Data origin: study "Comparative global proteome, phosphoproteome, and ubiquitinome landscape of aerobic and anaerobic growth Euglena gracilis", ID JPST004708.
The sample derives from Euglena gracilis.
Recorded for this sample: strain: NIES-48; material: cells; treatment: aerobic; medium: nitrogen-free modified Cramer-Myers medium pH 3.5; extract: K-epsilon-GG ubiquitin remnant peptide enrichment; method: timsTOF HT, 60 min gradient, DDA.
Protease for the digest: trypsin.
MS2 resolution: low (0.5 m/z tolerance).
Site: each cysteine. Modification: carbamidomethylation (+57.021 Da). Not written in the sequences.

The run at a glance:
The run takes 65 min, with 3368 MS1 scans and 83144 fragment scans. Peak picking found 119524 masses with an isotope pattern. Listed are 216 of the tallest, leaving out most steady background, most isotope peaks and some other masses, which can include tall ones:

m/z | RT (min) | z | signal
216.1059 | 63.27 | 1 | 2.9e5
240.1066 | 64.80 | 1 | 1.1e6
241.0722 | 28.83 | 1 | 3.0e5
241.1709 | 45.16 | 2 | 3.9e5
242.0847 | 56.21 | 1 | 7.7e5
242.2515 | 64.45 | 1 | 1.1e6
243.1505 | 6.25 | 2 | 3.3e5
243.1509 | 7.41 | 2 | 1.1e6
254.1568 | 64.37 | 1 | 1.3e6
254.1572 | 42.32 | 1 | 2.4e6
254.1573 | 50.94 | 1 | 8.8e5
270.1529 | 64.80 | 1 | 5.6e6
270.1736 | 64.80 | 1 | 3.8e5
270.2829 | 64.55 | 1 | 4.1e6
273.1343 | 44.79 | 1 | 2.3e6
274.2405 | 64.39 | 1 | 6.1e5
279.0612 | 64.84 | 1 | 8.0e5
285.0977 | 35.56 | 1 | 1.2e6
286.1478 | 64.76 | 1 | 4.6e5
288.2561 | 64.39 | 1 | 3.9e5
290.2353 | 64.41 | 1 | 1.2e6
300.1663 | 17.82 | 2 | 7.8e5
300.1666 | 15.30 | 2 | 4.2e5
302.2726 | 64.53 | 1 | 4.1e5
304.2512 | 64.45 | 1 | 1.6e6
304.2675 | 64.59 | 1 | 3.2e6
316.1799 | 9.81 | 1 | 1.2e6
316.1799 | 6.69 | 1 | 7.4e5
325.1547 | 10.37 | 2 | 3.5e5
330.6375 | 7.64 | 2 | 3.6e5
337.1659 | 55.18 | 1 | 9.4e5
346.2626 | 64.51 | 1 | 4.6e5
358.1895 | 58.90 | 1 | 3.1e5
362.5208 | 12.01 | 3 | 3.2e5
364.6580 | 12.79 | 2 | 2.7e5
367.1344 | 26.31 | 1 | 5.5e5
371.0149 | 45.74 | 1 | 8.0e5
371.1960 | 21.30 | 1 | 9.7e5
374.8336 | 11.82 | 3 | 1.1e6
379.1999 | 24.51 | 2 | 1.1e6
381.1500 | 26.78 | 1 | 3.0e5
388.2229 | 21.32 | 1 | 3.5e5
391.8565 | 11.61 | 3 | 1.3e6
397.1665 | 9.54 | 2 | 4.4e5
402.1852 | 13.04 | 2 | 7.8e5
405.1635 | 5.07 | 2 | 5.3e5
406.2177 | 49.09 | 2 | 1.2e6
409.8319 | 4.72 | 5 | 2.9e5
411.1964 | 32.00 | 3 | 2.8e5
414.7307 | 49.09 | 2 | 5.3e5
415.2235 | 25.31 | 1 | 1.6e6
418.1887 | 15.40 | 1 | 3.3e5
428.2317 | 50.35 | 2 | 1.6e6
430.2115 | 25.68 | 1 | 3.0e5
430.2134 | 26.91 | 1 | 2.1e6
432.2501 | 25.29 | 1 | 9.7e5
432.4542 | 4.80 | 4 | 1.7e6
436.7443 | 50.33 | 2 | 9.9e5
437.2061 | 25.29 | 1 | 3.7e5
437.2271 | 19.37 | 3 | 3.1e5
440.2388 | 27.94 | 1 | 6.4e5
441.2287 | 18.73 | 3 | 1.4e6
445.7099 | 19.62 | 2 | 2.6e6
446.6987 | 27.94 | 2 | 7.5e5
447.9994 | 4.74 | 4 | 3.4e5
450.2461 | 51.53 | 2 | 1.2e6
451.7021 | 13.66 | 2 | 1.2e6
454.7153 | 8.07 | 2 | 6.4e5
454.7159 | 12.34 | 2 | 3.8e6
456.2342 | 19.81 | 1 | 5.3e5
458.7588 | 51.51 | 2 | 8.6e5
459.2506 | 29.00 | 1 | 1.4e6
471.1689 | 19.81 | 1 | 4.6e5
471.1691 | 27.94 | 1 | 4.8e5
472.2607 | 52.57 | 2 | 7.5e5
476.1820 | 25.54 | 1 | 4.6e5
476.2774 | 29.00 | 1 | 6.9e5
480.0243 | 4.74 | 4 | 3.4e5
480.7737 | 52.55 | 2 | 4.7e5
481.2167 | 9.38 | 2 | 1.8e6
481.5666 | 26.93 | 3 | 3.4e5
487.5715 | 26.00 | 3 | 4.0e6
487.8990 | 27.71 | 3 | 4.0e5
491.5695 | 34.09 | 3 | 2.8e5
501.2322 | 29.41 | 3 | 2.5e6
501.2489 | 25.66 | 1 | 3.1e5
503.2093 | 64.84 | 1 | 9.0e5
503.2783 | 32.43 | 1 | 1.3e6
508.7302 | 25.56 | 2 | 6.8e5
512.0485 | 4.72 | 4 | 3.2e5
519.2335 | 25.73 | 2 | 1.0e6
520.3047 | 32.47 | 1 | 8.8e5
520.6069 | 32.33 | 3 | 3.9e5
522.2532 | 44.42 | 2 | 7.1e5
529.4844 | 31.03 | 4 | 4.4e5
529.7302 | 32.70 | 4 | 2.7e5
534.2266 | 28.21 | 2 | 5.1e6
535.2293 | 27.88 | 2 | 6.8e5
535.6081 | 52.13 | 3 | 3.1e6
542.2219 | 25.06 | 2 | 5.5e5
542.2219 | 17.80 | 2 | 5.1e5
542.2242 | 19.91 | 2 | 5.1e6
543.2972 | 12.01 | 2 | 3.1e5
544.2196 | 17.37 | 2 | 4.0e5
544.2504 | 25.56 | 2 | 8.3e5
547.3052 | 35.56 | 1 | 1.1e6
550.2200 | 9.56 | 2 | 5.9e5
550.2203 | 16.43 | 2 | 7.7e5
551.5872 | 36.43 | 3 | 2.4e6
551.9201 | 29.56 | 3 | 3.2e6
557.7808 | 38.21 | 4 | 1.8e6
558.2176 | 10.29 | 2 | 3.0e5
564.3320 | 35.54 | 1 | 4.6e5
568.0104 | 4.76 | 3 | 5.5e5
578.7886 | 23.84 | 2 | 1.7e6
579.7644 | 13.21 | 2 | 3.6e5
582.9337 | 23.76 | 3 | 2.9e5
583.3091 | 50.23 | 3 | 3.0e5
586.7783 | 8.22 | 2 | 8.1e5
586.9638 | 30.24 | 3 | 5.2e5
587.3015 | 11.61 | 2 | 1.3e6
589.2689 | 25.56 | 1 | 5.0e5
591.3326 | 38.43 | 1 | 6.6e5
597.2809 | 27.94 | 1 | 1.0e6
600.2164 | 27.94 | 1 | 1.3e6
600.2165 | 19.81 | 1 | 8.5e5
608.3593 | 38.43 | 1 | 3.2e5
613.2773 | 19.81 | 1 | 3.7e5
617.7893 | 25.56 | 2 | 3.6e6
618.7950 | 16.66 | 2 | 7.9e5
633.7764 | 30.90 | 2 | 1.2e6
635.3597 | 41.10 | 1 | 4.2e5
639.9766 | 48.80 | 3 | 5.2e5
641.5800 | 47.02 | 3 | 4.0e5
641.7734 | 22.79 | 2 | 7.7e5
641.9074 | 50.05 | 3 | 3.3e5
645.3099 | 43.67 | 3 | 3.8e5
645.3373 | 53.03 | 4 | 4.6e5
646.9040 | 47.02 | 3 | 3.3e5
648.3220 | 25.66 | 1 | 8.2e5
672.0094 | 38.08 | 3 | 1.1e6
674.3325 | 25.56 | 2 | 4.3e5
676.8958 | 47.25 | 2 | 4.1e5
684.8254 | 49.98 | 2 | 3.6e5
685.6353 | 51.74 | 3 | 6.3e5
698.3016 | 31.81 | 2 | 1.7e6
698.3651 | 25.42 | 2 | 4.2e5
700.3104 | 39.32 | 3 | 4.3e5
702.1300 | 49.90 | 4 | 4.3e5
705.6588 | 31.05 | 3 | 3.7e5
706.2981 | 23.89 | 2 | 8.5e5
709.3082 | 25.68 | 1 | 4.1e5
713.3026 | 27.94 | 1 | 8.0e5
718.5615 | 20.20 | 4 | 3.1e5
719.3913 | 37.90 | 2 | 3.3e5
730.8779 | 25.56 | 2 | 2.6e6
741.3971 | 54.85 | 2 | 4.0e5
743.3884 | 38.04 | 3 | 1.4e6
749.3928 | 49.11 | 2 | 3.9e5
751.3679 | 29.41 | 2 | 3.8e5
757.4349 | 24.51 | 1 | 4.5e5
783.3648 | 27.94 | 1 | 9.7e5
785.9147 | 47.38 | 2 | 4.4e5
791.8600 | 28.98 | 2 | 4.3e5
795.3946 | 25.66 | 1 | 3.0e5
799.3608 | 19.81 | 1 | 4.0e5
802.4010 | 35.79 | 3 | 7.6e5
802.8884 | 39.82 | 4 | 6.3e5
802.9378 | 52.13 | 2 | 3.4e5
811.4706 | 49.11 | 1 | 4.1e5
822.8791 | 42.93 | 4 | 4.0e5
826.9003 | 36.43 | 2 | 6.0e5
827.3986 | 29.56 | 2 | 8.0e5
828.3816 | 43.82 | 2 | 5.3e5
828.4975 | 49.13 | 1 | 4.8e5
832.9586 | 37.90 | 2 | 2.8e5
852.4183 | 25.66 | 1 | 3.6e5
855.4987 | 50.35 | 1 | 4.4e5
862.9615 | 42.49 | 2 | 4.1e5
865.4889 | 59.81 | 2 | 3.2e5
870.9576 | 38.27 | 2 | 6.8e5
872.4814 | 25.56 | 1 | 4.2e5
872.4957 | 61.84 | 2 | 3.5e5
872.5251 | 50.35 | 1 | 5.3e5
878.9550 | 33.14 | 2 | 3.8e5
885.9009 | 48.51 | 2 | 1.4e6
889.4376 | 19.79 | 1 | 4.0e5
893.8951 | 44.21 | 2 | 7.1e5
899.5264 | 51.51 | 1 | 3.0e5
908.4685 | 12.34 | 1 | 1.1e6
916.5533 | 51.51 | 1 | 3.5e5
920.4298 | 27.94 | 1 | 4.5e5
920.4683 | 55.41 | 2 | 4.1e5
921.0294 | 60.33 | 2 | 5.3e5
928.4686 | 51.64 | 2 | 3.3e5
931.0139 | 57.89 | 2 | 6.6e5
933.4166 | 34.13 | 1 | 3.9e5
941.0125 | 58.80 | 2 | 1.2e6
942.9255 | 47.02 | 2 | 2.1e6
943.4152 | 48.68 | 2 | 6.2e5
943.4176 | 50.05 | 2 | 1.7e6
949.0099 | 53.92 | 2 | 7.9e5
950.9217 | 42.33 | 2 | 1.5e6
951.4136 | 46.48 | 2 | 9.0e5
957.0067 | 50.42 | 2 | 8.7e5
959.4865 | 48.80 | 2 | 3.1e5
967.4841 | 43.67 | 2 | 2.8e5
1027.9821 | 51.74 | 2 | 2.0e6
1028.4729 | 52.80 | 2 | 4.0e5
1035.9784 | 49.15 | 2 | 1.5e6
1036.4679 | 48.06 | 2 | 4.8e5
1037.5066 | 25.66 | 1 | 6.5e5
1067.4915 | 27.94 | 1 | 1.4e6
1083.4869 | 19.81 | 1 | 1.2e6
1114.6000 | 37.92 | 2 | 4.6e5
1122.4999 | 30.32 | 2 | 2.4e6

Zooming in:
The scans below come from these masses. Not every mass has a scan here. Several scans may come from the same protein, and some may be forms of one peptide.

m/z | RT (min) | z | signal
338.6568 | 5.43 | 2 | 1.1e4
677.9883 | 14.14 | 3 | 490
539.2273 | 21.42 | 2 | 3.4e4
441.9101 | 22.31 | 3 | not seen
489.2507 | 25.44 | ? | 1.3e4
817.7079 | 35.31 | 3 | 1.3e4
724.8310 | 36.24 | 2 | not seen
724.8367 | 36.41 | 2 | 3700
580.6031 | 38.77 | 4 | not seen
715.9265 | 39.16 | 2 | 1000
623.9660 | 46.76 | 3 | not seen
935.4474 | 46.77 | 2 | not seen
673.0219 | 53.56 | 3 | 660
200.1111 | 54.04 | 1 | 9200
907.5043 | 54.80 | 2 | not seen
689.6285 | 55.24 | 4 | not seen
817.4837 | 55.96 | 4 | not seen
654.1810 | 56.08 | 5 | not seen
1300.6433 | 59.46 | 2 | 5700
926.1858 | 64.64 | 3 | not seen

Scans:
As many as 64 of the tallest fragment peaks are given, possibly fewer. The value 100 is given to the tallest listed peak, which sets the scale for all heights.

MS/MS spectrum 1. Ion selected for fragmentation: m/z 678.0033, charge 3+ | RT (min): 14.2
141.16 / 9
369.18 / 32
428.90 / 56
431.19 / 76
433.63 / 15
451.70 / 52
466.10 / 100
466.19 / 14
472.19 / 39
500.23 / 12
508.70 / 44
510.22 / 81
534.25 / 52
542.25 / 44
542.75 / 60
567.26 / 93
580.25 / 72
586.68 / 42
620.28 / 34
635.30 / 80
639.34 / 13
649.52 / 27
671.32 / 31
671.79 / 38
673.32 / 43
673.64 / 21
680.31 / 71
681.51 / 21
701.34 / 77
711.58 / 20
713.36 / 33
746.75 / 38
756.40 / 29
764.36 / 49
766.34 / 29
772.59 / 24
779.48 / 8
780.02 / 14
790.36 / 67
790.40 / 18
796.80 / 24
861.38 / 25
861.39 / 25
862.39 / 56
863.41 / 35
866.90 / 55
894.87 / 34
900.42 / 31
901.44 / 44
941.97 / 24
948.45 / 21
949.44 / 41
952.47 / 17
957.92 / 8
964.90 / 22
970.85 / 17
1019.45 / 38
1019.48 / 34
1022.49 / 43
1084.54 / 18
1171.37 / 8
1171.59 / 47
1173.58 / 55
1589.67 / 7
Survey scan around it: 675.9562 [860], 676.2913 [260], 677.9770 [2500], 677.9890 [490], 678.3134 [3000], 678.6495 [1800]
Matches: {"GEIEK(+114.04)TQIASPSGTQM(+15.99)PK": "secure"}
Protein: Protein kinase A (B5THA3, Euglena gracilis)
Peak identities: 431.19 = y8++ | 466.19 = y9-NH3++ or y9-H2O++ | 510.22 = y10++ | 542.75 = b9++ | 567.26 = y11++ | 586.68 = b10++ | 620.28 = y5+ | 635.30 = b11++ | 671.32 = b5+ | 764.36 = y7+ | 772.59 = b6+ | 861.38 = y8+ | 866.90 = y15++ | 894.87 = b16++ | 900.42 = b7+ | 948.45 = y9+ | 1019.45 = y10+ | 1084.54 = b9+ | 1171.59 = b10+

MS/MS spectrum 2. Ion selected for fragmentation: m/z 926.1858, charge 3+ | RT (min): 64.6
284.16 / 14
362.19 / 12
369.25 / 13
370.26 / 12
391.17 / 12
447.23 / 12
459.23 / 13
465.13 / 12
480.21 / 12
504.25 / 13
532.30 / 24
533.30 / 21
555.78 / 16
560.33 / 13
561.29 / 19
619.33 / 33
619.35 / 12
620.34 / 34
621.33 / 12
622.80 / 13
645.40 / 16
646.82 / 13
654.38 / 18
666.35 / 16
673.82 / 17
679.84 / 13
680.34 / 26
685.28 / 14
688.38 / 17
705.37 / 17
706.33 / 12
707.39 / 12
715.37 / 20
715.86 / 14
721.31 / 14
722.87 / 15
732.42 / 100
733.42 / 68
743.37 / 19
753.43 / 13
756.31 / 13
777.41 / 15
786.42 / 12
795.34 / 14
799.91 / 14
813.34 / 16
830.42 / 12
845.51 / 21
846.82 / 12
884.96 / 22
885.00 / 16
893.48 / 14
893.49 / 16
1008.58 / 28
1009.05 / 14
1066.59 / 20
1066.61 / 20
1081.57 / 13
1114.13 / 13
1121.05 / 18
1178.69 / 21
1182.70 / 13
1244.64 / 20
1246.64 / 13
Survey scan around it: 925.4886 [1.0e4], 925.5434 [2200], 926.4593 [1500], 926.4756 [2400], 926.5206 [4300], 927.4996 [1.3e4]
Matches: {"IIGILYGYMGYIAGILGYIISMLIR": "secure"}
Protein: Cytochrome c oxidase subunit 1 (CoI, Q34463, Euglena gracilis)
Peak identities: 284.16 = b3+ | 369.25 = a4+ | 532.30 = y4+ | 619.33 = y5+ | 645.40 = a6+ | 679.84 = b12++ | 715.37 = y6-NH3+ or b13++ | 732.42 = y6+ | 743.37 = b14++ | 799.91 = b15++ | 845.51 = y7+ | 884.96 = b17++ | 893.49 = b8+ | 1008.58 = y8+ | 1081.57 = b10+ | 1114.13 = b21-H2O++ | 1178.69 = y10+ | 1244.64 = b11+

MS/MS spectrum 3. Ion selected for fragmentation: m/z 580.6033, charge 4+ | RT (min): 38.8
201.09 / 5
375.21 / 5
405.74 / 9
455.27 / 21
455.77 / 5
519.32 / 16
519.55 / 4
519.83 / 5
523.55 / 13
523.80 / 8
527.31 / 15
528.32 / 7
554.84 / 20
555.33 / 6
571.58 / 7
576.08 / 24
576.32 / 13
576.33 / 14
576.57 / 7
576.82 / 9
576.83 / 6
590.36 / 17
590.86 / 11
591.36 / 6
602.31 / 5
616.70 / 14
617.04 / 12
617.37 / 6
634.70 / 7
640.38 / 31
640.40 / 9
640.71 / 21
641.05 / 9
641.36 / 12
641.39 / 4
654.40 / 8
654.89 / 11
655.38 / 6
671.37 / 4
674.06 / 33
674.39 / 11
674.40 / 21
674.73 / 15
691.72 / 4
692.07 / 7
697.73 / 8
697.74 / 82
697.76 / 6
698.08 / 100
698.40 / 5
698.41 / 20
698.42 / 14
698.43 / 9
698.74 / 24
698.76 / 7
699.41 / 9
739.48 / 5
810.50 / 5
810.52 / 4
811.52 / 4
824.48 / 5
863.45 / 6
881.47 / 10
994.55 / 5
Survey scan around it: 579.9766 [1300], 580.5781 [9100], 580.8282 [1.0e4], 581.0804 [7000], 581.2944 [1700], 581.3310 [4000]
Matches: {"EVATAIRASIQAAKVAVIPVRR": "secure"}
Protein: Small ribosomal subunit protein uS5 (A0A7L5NZR6, Euglena gracilis)
Peak identities: 405.74 = y7++ | 455.27 = y8++ or b5-NH3+ | 519.32 = y9++ | 527.31 = y4+ | 528.32 = y4+ iso1 | 554.84 = y10++ or b17-H2O+++ | 576.08 = precursor-H2O++++ | 590.36 = y11++ | 617.04 = y17+++ | 640.38 = y5+ | 654.89 = y12++ | 674.06 = y19+++ | 698.08 = y20+++ | 739.48 = y6+ | 810.50 = y7+ | 881.47 = b9-H2O+ | 994.55 = b10-H2O+

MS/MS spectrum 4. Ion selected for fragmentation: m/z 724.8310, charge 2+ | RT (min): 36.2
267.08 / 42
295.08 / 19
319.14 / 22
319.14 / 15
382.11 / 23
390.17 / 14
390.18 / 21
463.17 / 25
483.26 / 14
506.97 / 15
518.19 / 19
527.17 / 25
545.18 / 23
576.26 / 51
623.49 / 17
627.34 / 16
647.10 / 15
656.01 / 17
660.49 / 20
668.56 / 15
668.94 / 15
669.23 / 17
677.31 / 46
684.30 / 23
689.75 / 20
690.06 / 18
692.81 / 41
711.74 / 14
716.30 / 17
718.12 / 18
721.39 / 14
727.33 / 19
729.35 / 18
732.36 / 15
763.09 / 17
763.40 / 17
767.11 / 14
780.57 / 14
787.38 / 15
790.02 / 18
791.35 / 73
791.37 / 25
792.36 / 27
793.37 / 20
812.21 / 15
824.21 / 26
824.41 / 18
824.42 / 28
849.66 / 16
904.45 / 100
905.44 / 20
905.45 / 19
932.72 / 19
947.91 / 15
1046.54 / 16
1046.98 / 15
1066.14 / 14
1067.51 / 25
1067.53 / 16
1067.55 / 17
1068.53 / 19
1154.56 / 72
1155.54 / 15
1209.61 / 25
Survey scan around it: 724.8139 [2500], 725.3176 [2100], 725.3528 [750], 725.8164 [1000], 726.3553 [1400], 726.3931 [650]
Matches: {"M(+15.99)FSYINTWASGR": "secure"}
Protein: Cytochrome c oxidase subunit 1 (CoI, Q34463, Euglena gracilis)
Peak identities: 267.08 = a2+ | 295.08 = b2+ | 319.14 = y3+ | 382.11 = b3+ | 390.18 = y4+ | 527.17 = b4-H2O+ | 545.18 = b4+ | 576.26 = y5+ | 677.31 = y6+ | 791.35 = y7+ | 904.45 = y8+ | 905.44 = y8+ iso1 | 1067.51 = y9+ | 1154.56 = y10+ | 1155.54 = y10+ iso1

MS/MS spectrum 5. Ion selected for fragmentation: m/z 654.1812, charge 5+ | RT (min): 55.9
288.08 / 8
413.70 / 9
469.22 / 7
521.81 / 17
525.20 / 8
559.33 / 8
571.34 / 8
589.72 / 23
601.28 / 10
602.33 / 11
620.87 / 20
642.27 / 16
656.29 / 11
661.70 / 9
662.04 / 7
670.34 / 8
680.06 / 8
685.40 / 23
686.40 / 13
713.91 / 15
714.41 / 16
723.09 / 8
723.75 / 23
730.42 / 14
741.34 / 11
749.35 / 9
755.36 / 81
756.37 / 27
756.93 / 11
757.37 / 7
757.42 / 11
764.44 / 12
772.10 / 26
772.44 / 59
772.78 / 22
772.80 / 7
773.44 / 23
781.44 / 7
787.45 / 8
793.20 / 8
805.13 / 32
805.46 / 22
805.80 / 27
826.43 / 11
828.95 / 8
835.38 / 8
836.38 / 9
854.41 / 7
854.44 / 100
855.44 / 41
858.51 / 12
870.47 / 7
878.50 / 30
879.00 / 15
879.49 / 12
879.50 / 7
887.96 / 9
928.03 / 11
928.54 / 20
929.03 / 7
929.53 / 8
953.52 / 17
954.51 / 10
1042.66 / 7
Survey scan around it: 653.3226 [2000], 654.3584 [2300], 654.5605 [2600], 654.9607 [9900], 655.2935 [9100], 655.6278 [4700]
Matches: {"VIGHGSFGVVFLAKVVETGEVVAIKKVLQDK": "secure"}
Protein: Protein kinase A (B5THA3, Euglena gracilis)
Peak identities: 571.34 = y10++ | 602.33 = y5+ | 662.04 = y18+++ | 685.40 = y12++ or y19+++ | 730.42 = y6+ | 755.36 = b8+ | 772.44 = y21+++ | 805.13 = y22+++ | 828.95 = y15++ | 836.38 = b9-H2O+ | 854.44 = b9+ | 855.44 = b9+ iso1 | 858.51 = y7+ | 870.47 = b17++ | 878.50 = y16++ | 928.03 = y17++ | 953.52 = b10+ | 954.51 = b10+ iso1 | 1042.66 = y9+

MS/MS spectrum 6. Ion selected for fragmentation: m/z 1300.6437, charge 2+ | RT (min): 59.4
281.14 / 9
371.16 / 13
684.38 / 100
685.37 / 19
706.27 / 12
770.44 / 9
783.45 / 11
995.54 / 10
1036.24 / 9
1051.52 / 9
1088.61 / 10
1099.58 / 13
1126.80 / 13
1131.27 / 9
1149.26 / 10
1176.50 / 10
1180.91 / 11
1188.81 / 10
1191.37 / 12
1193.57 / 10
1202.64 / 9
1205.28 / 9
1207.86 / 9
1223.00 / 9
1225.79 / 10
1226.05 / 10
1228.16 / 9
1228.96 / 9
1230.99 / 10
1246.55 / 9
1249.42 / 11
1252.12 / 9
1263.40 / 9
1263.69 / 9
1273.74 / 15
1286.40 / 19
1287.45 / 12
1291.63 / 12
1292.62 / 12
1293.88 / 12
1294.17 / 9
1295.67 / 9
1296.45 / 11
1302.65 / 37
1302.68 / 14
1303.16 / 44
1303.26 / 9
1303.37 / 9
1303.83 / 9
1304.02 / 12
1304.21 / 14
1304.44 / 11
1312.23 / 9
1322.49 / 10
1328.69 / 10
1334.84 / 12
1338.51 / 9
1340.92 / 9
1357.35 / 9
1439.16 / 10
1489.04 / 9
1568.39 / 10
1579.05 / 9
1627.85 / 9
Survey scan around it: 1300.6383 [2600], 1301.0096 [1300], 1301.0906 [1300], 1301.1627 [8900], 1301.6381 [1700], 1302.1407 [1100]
Matches: unknown

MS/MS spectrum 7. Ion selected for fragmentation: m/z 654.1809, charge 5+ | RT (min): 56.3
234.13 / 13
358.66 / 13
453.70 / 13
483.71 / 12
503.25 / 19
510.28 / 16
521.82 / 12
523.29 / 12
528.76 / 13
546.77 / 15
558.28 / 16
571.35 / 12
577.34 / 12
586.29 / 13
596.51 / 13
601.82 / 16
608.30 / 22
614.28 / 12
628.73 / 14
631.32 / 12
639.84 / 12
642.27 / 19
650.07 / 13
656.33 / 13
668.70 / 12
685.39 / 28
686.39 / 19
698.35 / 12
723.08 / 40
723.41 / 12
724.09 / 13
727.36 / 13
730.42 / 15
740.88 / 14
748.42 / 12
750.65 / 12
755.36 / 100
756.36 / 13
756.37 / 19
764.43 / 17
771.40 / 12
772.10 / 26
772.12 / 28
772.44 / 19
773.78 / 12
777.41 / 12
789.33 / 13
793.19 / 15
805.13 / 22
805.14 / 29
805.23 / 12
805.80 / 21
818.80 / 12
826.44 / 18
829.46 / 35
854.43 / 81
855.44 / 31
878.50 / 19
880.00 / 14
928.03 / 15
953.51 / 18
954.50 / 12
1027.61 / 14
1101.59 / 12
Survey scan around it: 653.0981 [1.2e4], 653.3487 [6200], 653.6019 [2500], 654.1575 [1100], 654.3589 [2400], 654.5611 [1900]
The same precursor as scan 5 and at about the same time. Shared peaks include that scan's b8+, b9+, b10+, y6+, y10++, y16++ and y17++.
Matches: {"VIGHGSFGVVFLAKVVETGEVVAIKKVLQDK": "secure"}
Protein: Protein kinase A (B5THA3, Euglena gracilis)
Peak identities: 503.25 = y4+ | 521.82 = y9++ | 523.29 = a6+ | 571.35 = y10++ | 685.39 = y12++ or y19+++ | 698.35 = b7+ | 723.08 = y20+++ | 727.36 = a8+ | 730.42 = y6+ | 755.36 = b8+ | 756.36 = b8+ iso1 | 764.43 = y14++ | 826.44 = a9+ | 829.46 = y15++ | 854.43 = b9+ | 855.44 = b9+ iso1 | 878.50 = y16++ | 928.03 = y17++ | 953.51 = b10+ | 954.50 = b10+ iso1 | 1027.61 = y19++

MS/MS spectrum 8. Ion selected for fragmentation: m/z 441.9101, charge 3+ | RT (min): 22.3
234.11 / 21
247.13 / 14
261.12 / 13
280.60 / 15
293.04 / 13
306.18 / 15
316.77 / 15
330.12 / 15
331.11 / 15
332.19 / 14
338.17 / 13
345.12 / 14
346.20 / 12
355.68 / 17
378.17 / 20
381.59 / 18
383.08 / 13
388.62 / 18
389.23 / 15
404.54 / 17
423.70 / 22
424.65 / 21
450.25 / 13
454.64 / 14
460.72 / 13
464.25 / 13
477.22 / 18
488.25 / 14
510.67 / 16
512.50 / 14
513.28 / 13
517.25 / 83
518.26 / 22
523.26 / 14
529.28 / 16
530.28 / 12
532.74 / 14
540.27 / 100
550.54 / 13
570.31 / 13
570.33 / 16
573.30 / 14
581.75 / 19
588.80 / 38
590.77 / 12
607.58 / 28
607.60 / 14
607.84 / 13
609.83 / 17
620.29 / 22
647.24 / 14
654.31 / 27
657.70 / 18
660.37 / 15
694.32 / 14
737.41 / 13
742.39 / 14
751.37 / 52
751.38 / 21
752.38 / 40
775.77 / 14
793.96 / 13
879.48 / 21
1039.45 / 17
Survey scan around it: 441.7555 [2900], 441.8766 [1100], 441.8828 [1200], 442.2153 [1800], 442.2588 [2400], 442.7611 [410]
Matches: {"FPSIKPHPWSK": "secure"}
Protein: Protein kinase A (B5THA3, Euglena gracilis)
Peak identities: 234.11 = y2+ | 517.25 = y4+ | 518.26 = y4+ iso1 | 540.27 = y9++ | 573.30 = b5+ | 588.80 = y10++ | 654.31 = y5+ | 751.37 = y6+ | 879.48 = y7+

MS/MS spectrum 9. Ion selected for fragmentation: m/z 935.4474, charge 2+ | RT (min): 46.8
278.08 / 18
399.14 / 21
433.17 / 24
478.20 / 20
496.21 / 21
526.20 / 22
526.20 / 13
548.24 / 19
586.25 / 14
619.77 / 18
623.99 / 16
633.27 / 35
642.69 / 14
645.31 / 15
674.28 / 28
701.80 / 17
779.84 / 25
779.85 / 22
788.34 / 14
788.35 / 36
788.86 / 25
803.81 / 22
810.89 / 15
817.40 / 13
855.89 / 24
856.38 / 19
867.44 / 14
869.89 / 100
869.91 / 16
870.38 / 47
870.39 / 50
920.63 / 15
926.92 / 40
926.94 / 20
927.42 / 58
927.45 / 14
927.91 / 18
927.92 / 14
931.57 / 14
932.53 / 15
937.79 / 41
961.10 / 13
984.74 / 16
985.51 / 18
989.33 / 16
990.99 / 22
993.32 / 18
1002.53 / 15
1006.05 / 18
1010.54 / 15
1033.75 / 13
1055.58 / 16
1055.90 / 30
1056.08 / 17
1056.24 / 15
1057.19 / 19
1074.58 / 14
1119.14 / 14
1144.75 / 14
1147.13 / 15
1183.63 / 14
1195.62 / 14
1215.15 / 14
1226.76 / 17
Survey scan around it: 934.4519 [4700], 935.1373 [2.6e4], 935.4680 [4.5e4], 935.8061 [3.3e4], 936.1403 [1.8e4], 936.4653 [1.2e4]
Matches: {"SYFQFLSHINHSNYL": "probable"}
Protein: Cytochrome c oxidase subunit 1 (CoI, Q34463, Euglena gracilis)
Peak identities: 478.20 = y4-H2O+ | 496.21 = y4+ | 526.20 = b4+ | 633.27 = y5+ | 645.31 = a5+ | 788.35 = b13++ | 856.38 = b7-NH3+ | 869.89 = b14++ | 927.42 = precursor-NH3++ | 1010.54 = b8+

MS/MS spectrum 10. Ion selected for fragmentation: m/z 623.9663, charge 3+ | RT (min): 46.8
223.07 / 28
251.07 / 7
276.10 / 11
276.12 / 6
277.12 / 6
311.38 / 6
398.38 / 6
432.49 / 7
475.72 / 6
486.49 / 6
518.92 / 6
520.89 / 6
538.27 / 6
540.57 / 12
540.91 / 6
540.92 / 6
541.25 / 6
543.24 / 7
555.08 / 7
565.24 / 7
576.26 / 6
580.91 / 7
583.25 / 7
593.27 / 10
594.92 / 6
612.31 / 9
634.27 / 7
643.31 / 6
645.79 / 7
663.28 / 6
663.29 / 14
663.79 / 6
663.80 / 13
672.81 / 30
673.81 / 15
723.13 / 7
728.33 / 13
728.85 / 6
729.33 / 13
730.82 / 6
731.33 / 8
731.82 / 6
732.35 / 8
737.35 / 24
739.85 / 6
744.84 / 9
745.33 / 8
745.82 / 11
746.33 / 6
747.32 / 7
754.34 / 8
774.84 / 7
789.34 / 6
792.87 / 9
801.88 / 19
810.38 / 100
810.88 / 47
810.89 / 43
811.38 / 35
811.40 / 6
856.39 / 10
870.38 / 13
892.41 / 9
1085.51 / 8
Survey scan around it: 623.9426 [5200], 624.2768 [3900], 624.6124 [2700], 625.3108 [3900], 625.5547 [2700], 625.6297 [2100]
Matches: {"SYFQFLSHINHSNYL": "secure"}
Protein: Cytochrome c oxidase subunit 1 (CoI, Q34463, Euglena gracilis)
Peak identities: 223.07 = a2+ | 251.07 = b2+ | 663.80 = y11-H2O++ | 672.81 = y11++ | 729.33 = y6-H2O+ | 731.33 = b12++ | 737.35 = y12++ | 747.32 = y6+ | 810.38 = y13++ | 856.39 = b7-NH3+ | 870.38 = b14++ | 892.41 = y14++

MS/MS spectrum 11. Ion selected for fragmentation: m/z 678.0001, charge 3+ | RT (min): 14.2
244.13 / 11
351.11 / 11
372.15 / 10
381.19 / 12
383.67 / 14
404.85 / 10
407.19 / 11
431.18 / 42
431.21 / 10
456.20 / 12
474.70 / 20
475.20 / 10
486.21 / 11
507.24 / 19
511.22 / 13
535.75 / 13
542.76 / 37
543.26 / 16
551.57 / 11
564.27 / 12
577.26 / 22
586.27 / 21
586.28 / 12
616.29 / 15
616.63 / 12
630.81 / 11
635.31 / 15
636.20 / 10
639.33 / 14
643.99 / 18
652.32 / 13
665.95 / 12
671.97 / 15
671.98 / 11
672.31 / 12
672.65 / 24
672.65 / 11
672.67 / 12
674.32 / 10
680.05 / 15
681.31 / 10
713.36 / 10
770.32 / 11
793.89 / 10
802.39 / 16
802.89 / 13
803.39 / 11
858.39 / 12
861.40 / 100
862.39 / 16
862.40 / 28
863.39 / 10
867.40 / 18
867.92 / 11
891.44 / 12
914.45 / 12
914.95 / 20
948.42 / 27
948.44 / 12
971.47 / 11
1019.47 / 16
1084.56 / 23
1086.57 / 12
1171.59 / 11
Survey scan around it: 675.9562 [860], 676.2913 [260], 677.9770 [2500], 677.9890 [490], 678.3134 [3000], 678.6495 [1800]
Same precursor as scan 1 and at about the same time. Recurring here: that scan's b9+, b9++, b10+, b10++, y8+, y8++, y9+ and y10+.
Matches: {"GEIEK(+114.04)TQIASPSGTQM(+15.99)PK": "secure"}
Protein: Protein kinase A (B5THA3, Euglena gracilis)
Peak identities: 244.13 = y2+ | 431.18 = y8++ | 474.70 = y9++ | 507.24 = b8++ | 542.76 = b9++ | 586.27 = b10++ | 630.81 = y12++ | 681.31 = y13++ | 802.39 = y14++ | 861.40 = y8+ | 862.39 = y8+ iso1 | 948.42 = y9+ | 1019.47 = y10+ | 1084.56 = b9+ | 1171.59 = b10+

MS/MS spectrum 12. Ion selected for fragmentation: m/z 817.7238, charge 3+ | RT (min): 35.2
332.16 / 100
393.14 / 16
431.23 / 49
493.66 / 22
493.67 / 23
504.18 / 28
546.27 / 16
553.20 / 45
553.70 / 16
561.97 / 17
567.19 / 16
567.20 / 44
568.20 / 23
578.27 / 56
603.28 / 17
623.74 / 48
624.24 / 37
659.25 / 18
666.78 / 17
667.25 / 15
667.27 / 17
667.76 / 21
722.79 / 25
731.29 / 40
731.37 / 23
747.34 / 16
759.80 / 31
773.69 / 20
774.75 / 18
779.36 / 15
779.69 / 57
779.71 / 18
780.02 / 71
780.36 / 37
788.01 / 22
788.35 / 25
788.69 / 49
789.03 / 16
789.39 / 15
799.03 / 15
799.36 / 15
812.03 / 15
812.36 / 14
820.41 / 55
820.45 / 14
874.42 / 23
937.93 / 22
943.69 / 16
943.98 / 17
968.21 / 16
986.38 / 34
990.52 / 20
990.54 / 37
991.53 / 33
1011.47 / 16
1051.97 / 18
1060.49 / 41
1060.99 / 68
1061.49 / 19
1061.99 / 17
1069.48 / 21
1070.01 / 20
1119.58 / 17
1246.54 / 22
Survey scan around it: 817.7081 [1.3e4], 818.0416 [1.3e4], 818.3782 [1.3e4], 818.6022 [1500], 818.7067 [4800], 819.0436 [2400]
Matches: {"DPYQEHTDFLSQGLK(+114.04)M(+15.99)VK(+114.04)A": "probable"}
Protein: Small ribosomal subunit protein uS5 (A0A7L5NZR6, Euglena gracilis)
Peak identities: 332.16 = y2+ | 431.23 = y3+ | 493.67 = b8++ | 504.18 = b4+ | 567.20 = b9++ | 578.27 = y4+ | 603.28 = y9++ | 623.74 = b10++ | 667.76 = b11++ | 731.29 = b12++ | 747.34 = y17+++ | 759.80 = b13++ | 779.69 = y18+++ | 788.35 = b18+++ | 812.03 = precursor-H2O+++ | 820.41 = y5+ | 937.93 = b15++ | 986.38 = b8+ | 990.54 = y7+ | 1060.99 = b17++ | 1246.54 = b10+

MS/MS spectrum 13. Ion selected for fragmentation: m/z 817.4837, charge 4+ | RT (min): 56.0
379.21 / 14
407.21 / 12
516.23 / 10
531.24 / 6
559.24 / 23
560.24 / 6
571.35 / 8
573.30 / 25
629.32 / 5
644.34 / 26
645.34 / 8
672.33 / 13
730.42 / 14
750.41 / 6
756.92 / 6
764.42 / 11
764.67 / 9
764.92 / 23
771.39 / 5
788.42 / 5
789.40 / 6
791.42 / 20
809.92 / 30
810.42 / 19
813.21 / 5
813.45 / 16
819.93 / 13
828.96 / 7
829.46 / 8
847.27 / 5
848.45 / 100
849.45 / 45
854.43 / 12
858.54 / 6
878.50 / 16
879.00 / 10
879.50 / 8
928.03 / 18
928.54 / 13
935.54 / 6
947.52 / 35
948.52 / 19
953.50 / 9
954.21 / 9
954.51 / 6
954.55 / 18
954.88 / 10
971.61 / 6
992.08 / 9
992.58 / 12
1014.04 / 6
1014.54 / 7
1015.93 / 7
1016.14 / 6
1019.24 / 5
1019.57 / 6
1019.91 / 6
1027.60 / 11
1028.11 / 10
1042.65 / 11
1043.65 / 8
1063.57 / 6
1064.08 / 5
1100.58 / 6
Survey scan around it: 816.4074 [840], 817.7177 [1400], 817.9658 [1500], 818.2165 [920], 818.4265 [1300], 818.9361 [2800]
Same neutral mass as scan 5, in a different charge state and at about the same time. The peaks in common include scan 5's b9+, b10+, y6+, y7+, y9+, y10++, y16++ and y17++.
Matches: {"VIGHGSFGVVFLAKVVETGEVVAIKKVLQDK": "secure"}
Protein: Protein kinase A (B5THA3, Euglena gracilis)
Peak identities: 379.21 = a4+ | 407.21 = b4+ | 571.35 = y10++ | 730.42 = y6+ | 764.42 = y14++ | 829.46 = y15++ | 854.43 = b9+ | 858.54 = y7+ | 878.50 = y16++ | 928.03 = y17++ | 953.50 = b10+ | 954.55 = y8-NH3+ or y27+++ | 971.61 = y8+ | 992.58 = y18++ | 1014.04 = b20++ | 1027.60 = y19++ | 1042.65 = y9+ | 1043.65 = y9+ iso1 | 1063.57 = b21++ | 1100.58 = b11+

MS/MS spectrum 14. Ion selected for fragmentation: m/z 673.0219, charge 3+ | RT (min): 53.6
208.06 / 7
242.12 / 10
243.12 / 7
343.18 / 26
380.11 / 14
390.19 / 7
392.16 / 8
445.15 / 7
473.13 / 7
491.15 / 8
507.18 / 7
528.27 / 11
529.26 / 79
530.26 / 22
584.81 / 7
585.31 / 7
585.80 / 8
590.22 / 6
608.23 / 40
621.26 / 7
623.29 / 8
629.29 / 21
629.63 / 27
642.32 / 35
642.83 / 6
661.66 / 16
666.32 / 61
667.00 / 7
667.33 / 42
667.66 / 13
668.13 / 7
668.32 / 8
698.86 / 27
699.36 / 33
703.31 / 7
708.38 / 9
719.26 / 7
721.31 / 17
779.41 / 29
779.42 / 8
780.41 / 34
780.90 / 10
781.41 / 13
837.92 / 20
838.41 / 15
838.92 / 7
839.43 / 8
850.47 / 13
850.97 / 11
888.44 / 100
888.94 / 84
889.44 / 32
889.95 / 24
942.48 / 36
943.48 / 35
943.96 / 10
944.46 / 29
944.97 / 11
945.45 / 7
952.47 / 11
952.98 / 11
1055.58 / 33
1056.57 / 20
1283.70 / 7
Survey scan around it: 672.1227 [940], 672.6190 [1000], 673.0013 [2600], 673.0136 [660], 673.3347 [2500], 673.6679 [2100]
Matches: {"LQTDYLDILYLHWPAR": "secure"}
Protein: Aldo/keto reductase (Q27SQ2, Euglena gracilis)
Peak identities: 242.12 = b2+ | 343.18 = y3+ or b3+ | 528.27 = y8++ | 529.26 = y4+ | 530.26 = y4+ iso1 | 584.81 = y9++ | 621.26 = b5+ | 642.32 = y10++ | 666.32 = y5+ | 667.00 = precursor-H2O+++ | 699.36 = y11++ | 779.41 = y6+ | 780.41 = y12++ | 837.92 = y13++ or b13++ | 888.44 = y14++ | 942.48 = y7+ | 943.96 = y15-NH3++ or y15-H2O++ | 952.98 = y15++ | 1055.58 = y8+ | 1056.57 = y8+ iso1 | 1283.70 = y10+

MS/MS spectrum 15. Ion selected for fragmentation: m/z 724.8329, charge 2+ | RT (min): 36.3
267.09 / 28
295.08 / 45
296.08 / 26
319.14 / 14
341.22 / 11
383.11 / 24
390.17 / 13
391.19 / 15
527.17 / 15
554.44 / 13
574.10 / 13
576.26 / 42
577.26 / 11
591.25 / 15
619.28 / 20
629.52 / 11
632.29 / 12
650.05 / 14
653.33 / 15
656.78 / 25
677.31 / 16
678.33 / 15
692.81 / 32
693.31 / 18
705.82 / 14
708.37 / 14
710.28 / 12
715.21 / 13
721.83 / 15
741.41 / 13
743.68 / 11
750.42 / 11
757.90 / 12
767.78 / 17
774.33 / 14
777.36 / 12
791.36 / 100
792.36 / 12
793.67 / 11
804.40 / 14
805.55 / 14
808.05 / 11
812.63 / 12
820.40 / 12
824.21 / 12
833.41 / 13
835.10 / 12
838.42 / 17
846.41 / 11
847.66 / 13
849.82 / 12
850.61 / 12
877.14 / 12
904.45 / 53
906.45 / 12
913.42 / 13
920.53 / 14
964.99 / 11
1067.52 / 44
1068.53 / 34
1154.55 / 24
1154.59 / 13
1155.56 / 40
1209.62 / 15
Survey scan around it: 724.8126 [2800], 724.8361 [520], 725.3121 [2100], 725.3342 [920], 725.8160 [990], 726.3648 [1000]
Same precursor as scan 4 and at about the same time. Recurring here: that scan's y3+, y4+, y5+, y6+, y7+, y8+, y9+ and y10+.
Matches: {"M(+15.99)FSYINTWASGR": "secure"}
Protein: Cytochrome c oxidase subunit 1 (CoI, Q34463, Euglena gracilis)
Peak identities: 267.09 = a2+ | 295.08 = b2+ | 319.14 = y3+ | 390.17 = y4+ | 527.17 = b4-H2O+ | 576.26 = y5+ | 577.26 = y5+ iso1 | 677.31 = y6+ | 774.33 = y7-NH3+ | 791.36 = y7+ | 792.36 = y7+ iso1 | 904.45 = y8+ | 1067.52 = y9+ | 1068.53 = y9+ iso1 | 1154.55 = y10+

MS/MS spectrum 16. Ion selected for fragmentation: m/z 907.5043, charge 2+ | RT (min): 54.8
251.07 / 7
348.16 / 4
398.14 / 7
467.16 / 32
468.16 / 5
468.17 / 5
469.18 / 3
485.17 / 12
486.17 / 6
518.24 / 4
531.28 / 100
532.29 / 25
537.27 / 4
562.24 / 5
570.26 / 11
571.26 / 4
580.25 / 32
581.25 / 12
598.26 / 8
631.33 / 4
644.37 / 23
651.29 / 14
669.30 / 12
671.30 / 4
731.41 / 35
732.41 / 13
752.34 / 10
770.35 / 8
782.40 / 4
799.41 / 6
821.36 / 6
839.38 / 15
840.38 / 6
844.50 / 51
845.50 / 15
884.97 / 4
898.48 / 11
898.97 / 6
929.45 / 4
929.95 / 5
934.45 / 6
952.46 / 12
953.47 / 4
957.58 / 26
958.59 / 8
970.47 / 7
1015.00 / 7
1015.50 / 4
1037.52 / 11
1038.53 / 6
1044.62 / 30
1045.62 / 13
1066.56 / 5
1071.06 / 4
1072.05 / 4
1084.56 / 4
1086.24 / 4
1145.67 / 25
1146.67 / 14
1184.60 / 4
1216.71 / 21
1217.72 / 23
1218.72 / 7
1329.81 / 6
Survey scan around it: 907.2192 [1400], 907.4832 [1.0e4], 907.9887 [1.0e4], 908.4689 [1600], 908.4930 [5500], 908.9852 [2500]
Matches: {"SYFSIATSIISIPTSVK": "secure"}
Protein: Cytochrome c oxidase subunit 1 (CoI, Q34463, Euglena gracilis)
Peak identities: 251.07 = b2+ | 398.14 = b3+ | 467.16 = b4-H2O+ | 485.17 = b4+ | 531.28 = y5+ | 532.29 = y5+ iso1 | 570.26 = a5+ | 580.25 = b5-H2O+ | 581.25 = b5-H2O+ iso1 | 598.26 = b5+ | 644.37 = y6+ | 651.29 = b6-H2O+ | 669.30 = b6+ | 731.41 = y7+ | 732.41 = y7+ iso1 | 752.34 = b7-H2O+ | 770.35 = b7+ | 782.40 = y15++ | 839.38 = b8-H2O+ | 844.50 = y8+ | 845.50 = y8+ iso1 | 898.48 = precursor-H2O++ | 952.46 = b9-H2O+ | 957.58 = y9+ | 958.59 = y9+ iso1 | 970.47 = b9+ | 1044.62 = y10+ | 1045.62 = y10+ iso1 | 1066.56 = b10-NH3+ | 1145.67 = y11+ | 1146.67 = y11+ iso1 | 1216.71 = y12+ | 1329.81 = y13+

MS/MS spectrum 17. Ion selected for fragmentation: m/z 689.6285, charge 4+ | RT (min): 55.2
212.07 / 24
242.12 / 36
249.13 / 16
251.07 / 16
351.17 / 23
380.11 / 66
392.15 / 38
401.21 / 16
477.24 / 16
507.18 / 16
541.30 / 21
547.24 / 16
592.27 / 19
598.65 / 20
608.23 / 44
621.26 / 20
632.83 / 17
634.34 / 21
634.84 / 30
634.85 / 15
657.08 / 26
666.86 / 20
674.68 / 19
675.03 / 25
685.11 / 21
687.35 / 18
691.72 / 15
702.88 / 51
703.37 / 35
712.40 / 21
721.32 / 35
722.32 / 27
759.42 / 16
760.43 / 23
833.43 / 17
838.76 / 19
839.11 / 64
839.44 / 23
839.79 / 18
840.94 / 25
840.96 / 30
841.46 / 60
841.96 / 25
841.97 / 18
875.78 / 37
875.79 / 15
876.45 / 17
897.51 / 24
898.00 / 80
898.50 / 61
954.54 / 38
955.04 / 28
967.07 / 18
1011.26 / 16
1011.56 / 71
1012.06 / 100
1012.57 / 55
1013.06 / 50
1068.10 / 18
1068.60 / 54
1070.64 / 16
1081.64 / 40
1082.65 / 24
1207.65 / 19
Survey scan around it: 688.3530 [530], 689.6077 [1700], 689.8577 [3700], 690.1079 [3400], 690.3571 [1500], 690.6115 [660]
Against scan 14, the neutral mass is about 738.44 Da heavier. Shared peaks include that scan's b2+ and b5+. Shifted by that mass, divided by the ion's charge: that scan's y11++ to 1068.60 (y18++ here).
Matches: {"LQTDYLDILYLHWPARPIPVFGK": "secure"}
Protein: Aldo/keto reductase (Q27SQ2, Euglena gracilis)
Peak identities: 242.12 = b2+ | 351.17 = y3+ | 541.30 = y10++ | 547.24 = y5+ | 621.26 = b5+ | 634.84 = y11++ | 675.03 = y17+++ | 702.88 = y12++ | 759.42 = y13++ | 839.11 = y21+++ | 841.46 = y14++ | 898.00 = y15++ | 954.54 = y16++ | 1012.06 = y17++ | 1068.60 = y18++ | 1081.64 = y10+ | 1082.65 = y10+ iso1 | 1207.65 = y20++

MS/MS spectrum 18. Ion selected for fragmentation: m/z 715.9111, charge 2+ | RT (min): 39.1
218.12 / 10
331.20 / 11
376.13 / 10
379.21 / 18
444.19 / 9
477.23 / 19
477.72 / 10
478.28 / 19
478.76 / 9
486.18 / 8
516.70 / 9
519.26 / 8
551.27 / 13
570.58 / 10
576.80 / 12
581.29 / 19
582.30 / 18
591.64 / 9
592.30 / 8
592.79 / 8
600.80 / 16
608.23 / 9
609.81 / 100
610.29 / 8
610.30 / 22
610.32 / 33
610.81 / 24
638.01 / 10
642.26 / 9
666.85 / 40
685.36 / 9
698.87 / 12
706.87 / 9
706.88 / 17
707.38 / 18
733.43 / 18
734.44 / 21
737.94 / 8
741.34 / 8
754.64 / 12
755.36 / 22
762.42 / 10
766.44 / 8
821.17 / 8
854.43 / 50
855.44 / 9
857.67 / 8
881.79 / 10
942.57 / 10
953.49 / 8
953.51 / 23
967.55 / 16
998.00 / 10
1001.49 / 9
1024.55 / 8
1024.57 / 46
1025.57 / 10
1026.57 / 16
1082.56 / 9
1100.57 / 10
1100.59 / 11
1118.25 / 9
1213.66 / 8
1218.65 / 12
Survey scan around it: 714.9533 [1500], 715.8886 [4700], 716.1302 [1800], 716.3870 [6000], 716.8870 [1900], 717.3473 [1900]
Relative to scan 7, the neutral mass is about 1836.06 Da lighter. The peaks in common include that scan's b8+, b9+ and b10+.
Matches: {"VIGHGSFGVVFLAK": "secure"}
Protein: Protein kinase A (B5THA3, Euglena gracilis)
Peak identities: 218.12 = y2+ | 331.20 = y3+ | 379.21 = a4+ | 478.28 = y4+ | 551.27 = b6+ | 581.29 = y11++ | 609.81 = y12++ | 666.85 = y13++ | 706.88 = precursor-H2O++ | 733.43 = y7+ | 755.36 = b8+ | 854.43 = b9+ | 855.44 = b9+ iso1 | 953.51 = b10+ | 967.55 = y9+ | 1024.57 = y10+ | 1025.57 = y10+ iso1 | 1082.56 = b11-H2O+ | 1100.59 = b11+ | 1213.66 = b12+ | 1218.65 = y12+

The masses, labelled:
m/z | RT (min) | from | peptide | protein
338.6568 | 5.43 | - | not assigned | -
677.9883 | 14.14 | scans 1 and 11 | GEIEK(+114.04)TQIASPSGTQM(+15.99)PK | Protein kinase A (B5THA3)
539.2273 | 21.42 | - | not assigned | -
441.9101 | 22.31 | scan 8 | FPSIKPHPWSK | Protein kinase A (B5THA3)
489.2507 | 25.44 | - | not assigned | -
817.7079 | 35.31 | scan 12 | DPYQEHTDFLSQGLK(+114.04)M(+15.99)VK(+114.04)A | Small ribosomal subunit protein uS5 (A0A7L5NZR6)
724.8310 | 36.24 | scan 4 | M(+15.99)FSYINTWASGR | CoI
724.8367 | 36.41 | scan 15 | M(+15.99)FSYINTWASGR | CoI
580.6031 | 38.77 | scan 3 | EVATAIRASIQAAKVAVIPVRR | Small ribosomal subunit protein uS5 (A0A7L5NZR6)
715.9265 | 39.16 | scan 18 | VIGHGSFGVVFLAK | Protein kinase A (B5THA3)
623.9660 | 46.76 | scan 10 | SYFQFLSHINHSNYL | CoI
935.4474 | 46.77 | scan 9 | SYFQFLSHINHSNYL | CoI
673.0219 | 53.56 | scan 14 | LQTDYLDILYLHWPAR | Aldo/keto reductase (Q27SQ2)
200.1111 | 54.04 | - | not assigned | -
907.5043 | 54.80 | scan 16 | SYFSIATSIISIPTSVK | CoI
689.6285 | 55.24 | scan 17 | LQTDYLDILYLHWPARPIPVFGK | Aldo/keto reductase (Q27SQ2)
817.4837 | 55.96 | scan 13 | VIGHGSFGVVFLAKVVETGEVVAIKKVLQDK | Protein kinase A (B5THA3)
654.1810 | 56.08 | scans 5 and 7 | VIGHGSFGVVFLAKVVETGEVVAIKKVLQDK | Protein kinase A (B5THA3)
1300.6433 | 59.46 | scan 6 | not assigned | -
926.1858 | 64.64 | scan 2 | IIGILYGYMGYIAGILGYIISMLIR | CoI

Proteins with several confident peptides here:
- Scans 1, 5, 7, 8, 11, 13 and 18: 4 peptides of Protein kinase A (B5THA3, Euglena gracilis). These scans cover residues 49-66, 75-105 and 309-319 of its 405 residues.
- Scans 2, 4, 9, 10, 15 and 16: 4 peptides of Cytochrome c oxidase subunit 1 (CoI, Q34463, Euglena gracilis). These scans cover residues 20-44, 312-340 and 481-495 of its 495 residues.
- Scans 3 and 12: 2 peptides of Small ribosomal subunit protein uS5 (A0A7L5NZR6, Euglena gracilis). These scans cover residues 121-142 and 239-257 of its 257 residues.
- Scans 14 and 17: 2 peptides of Aldo/keto reductase (Q27SQ2, Euglena gracilis). These scans cover residues 134-156 of its 236 residues.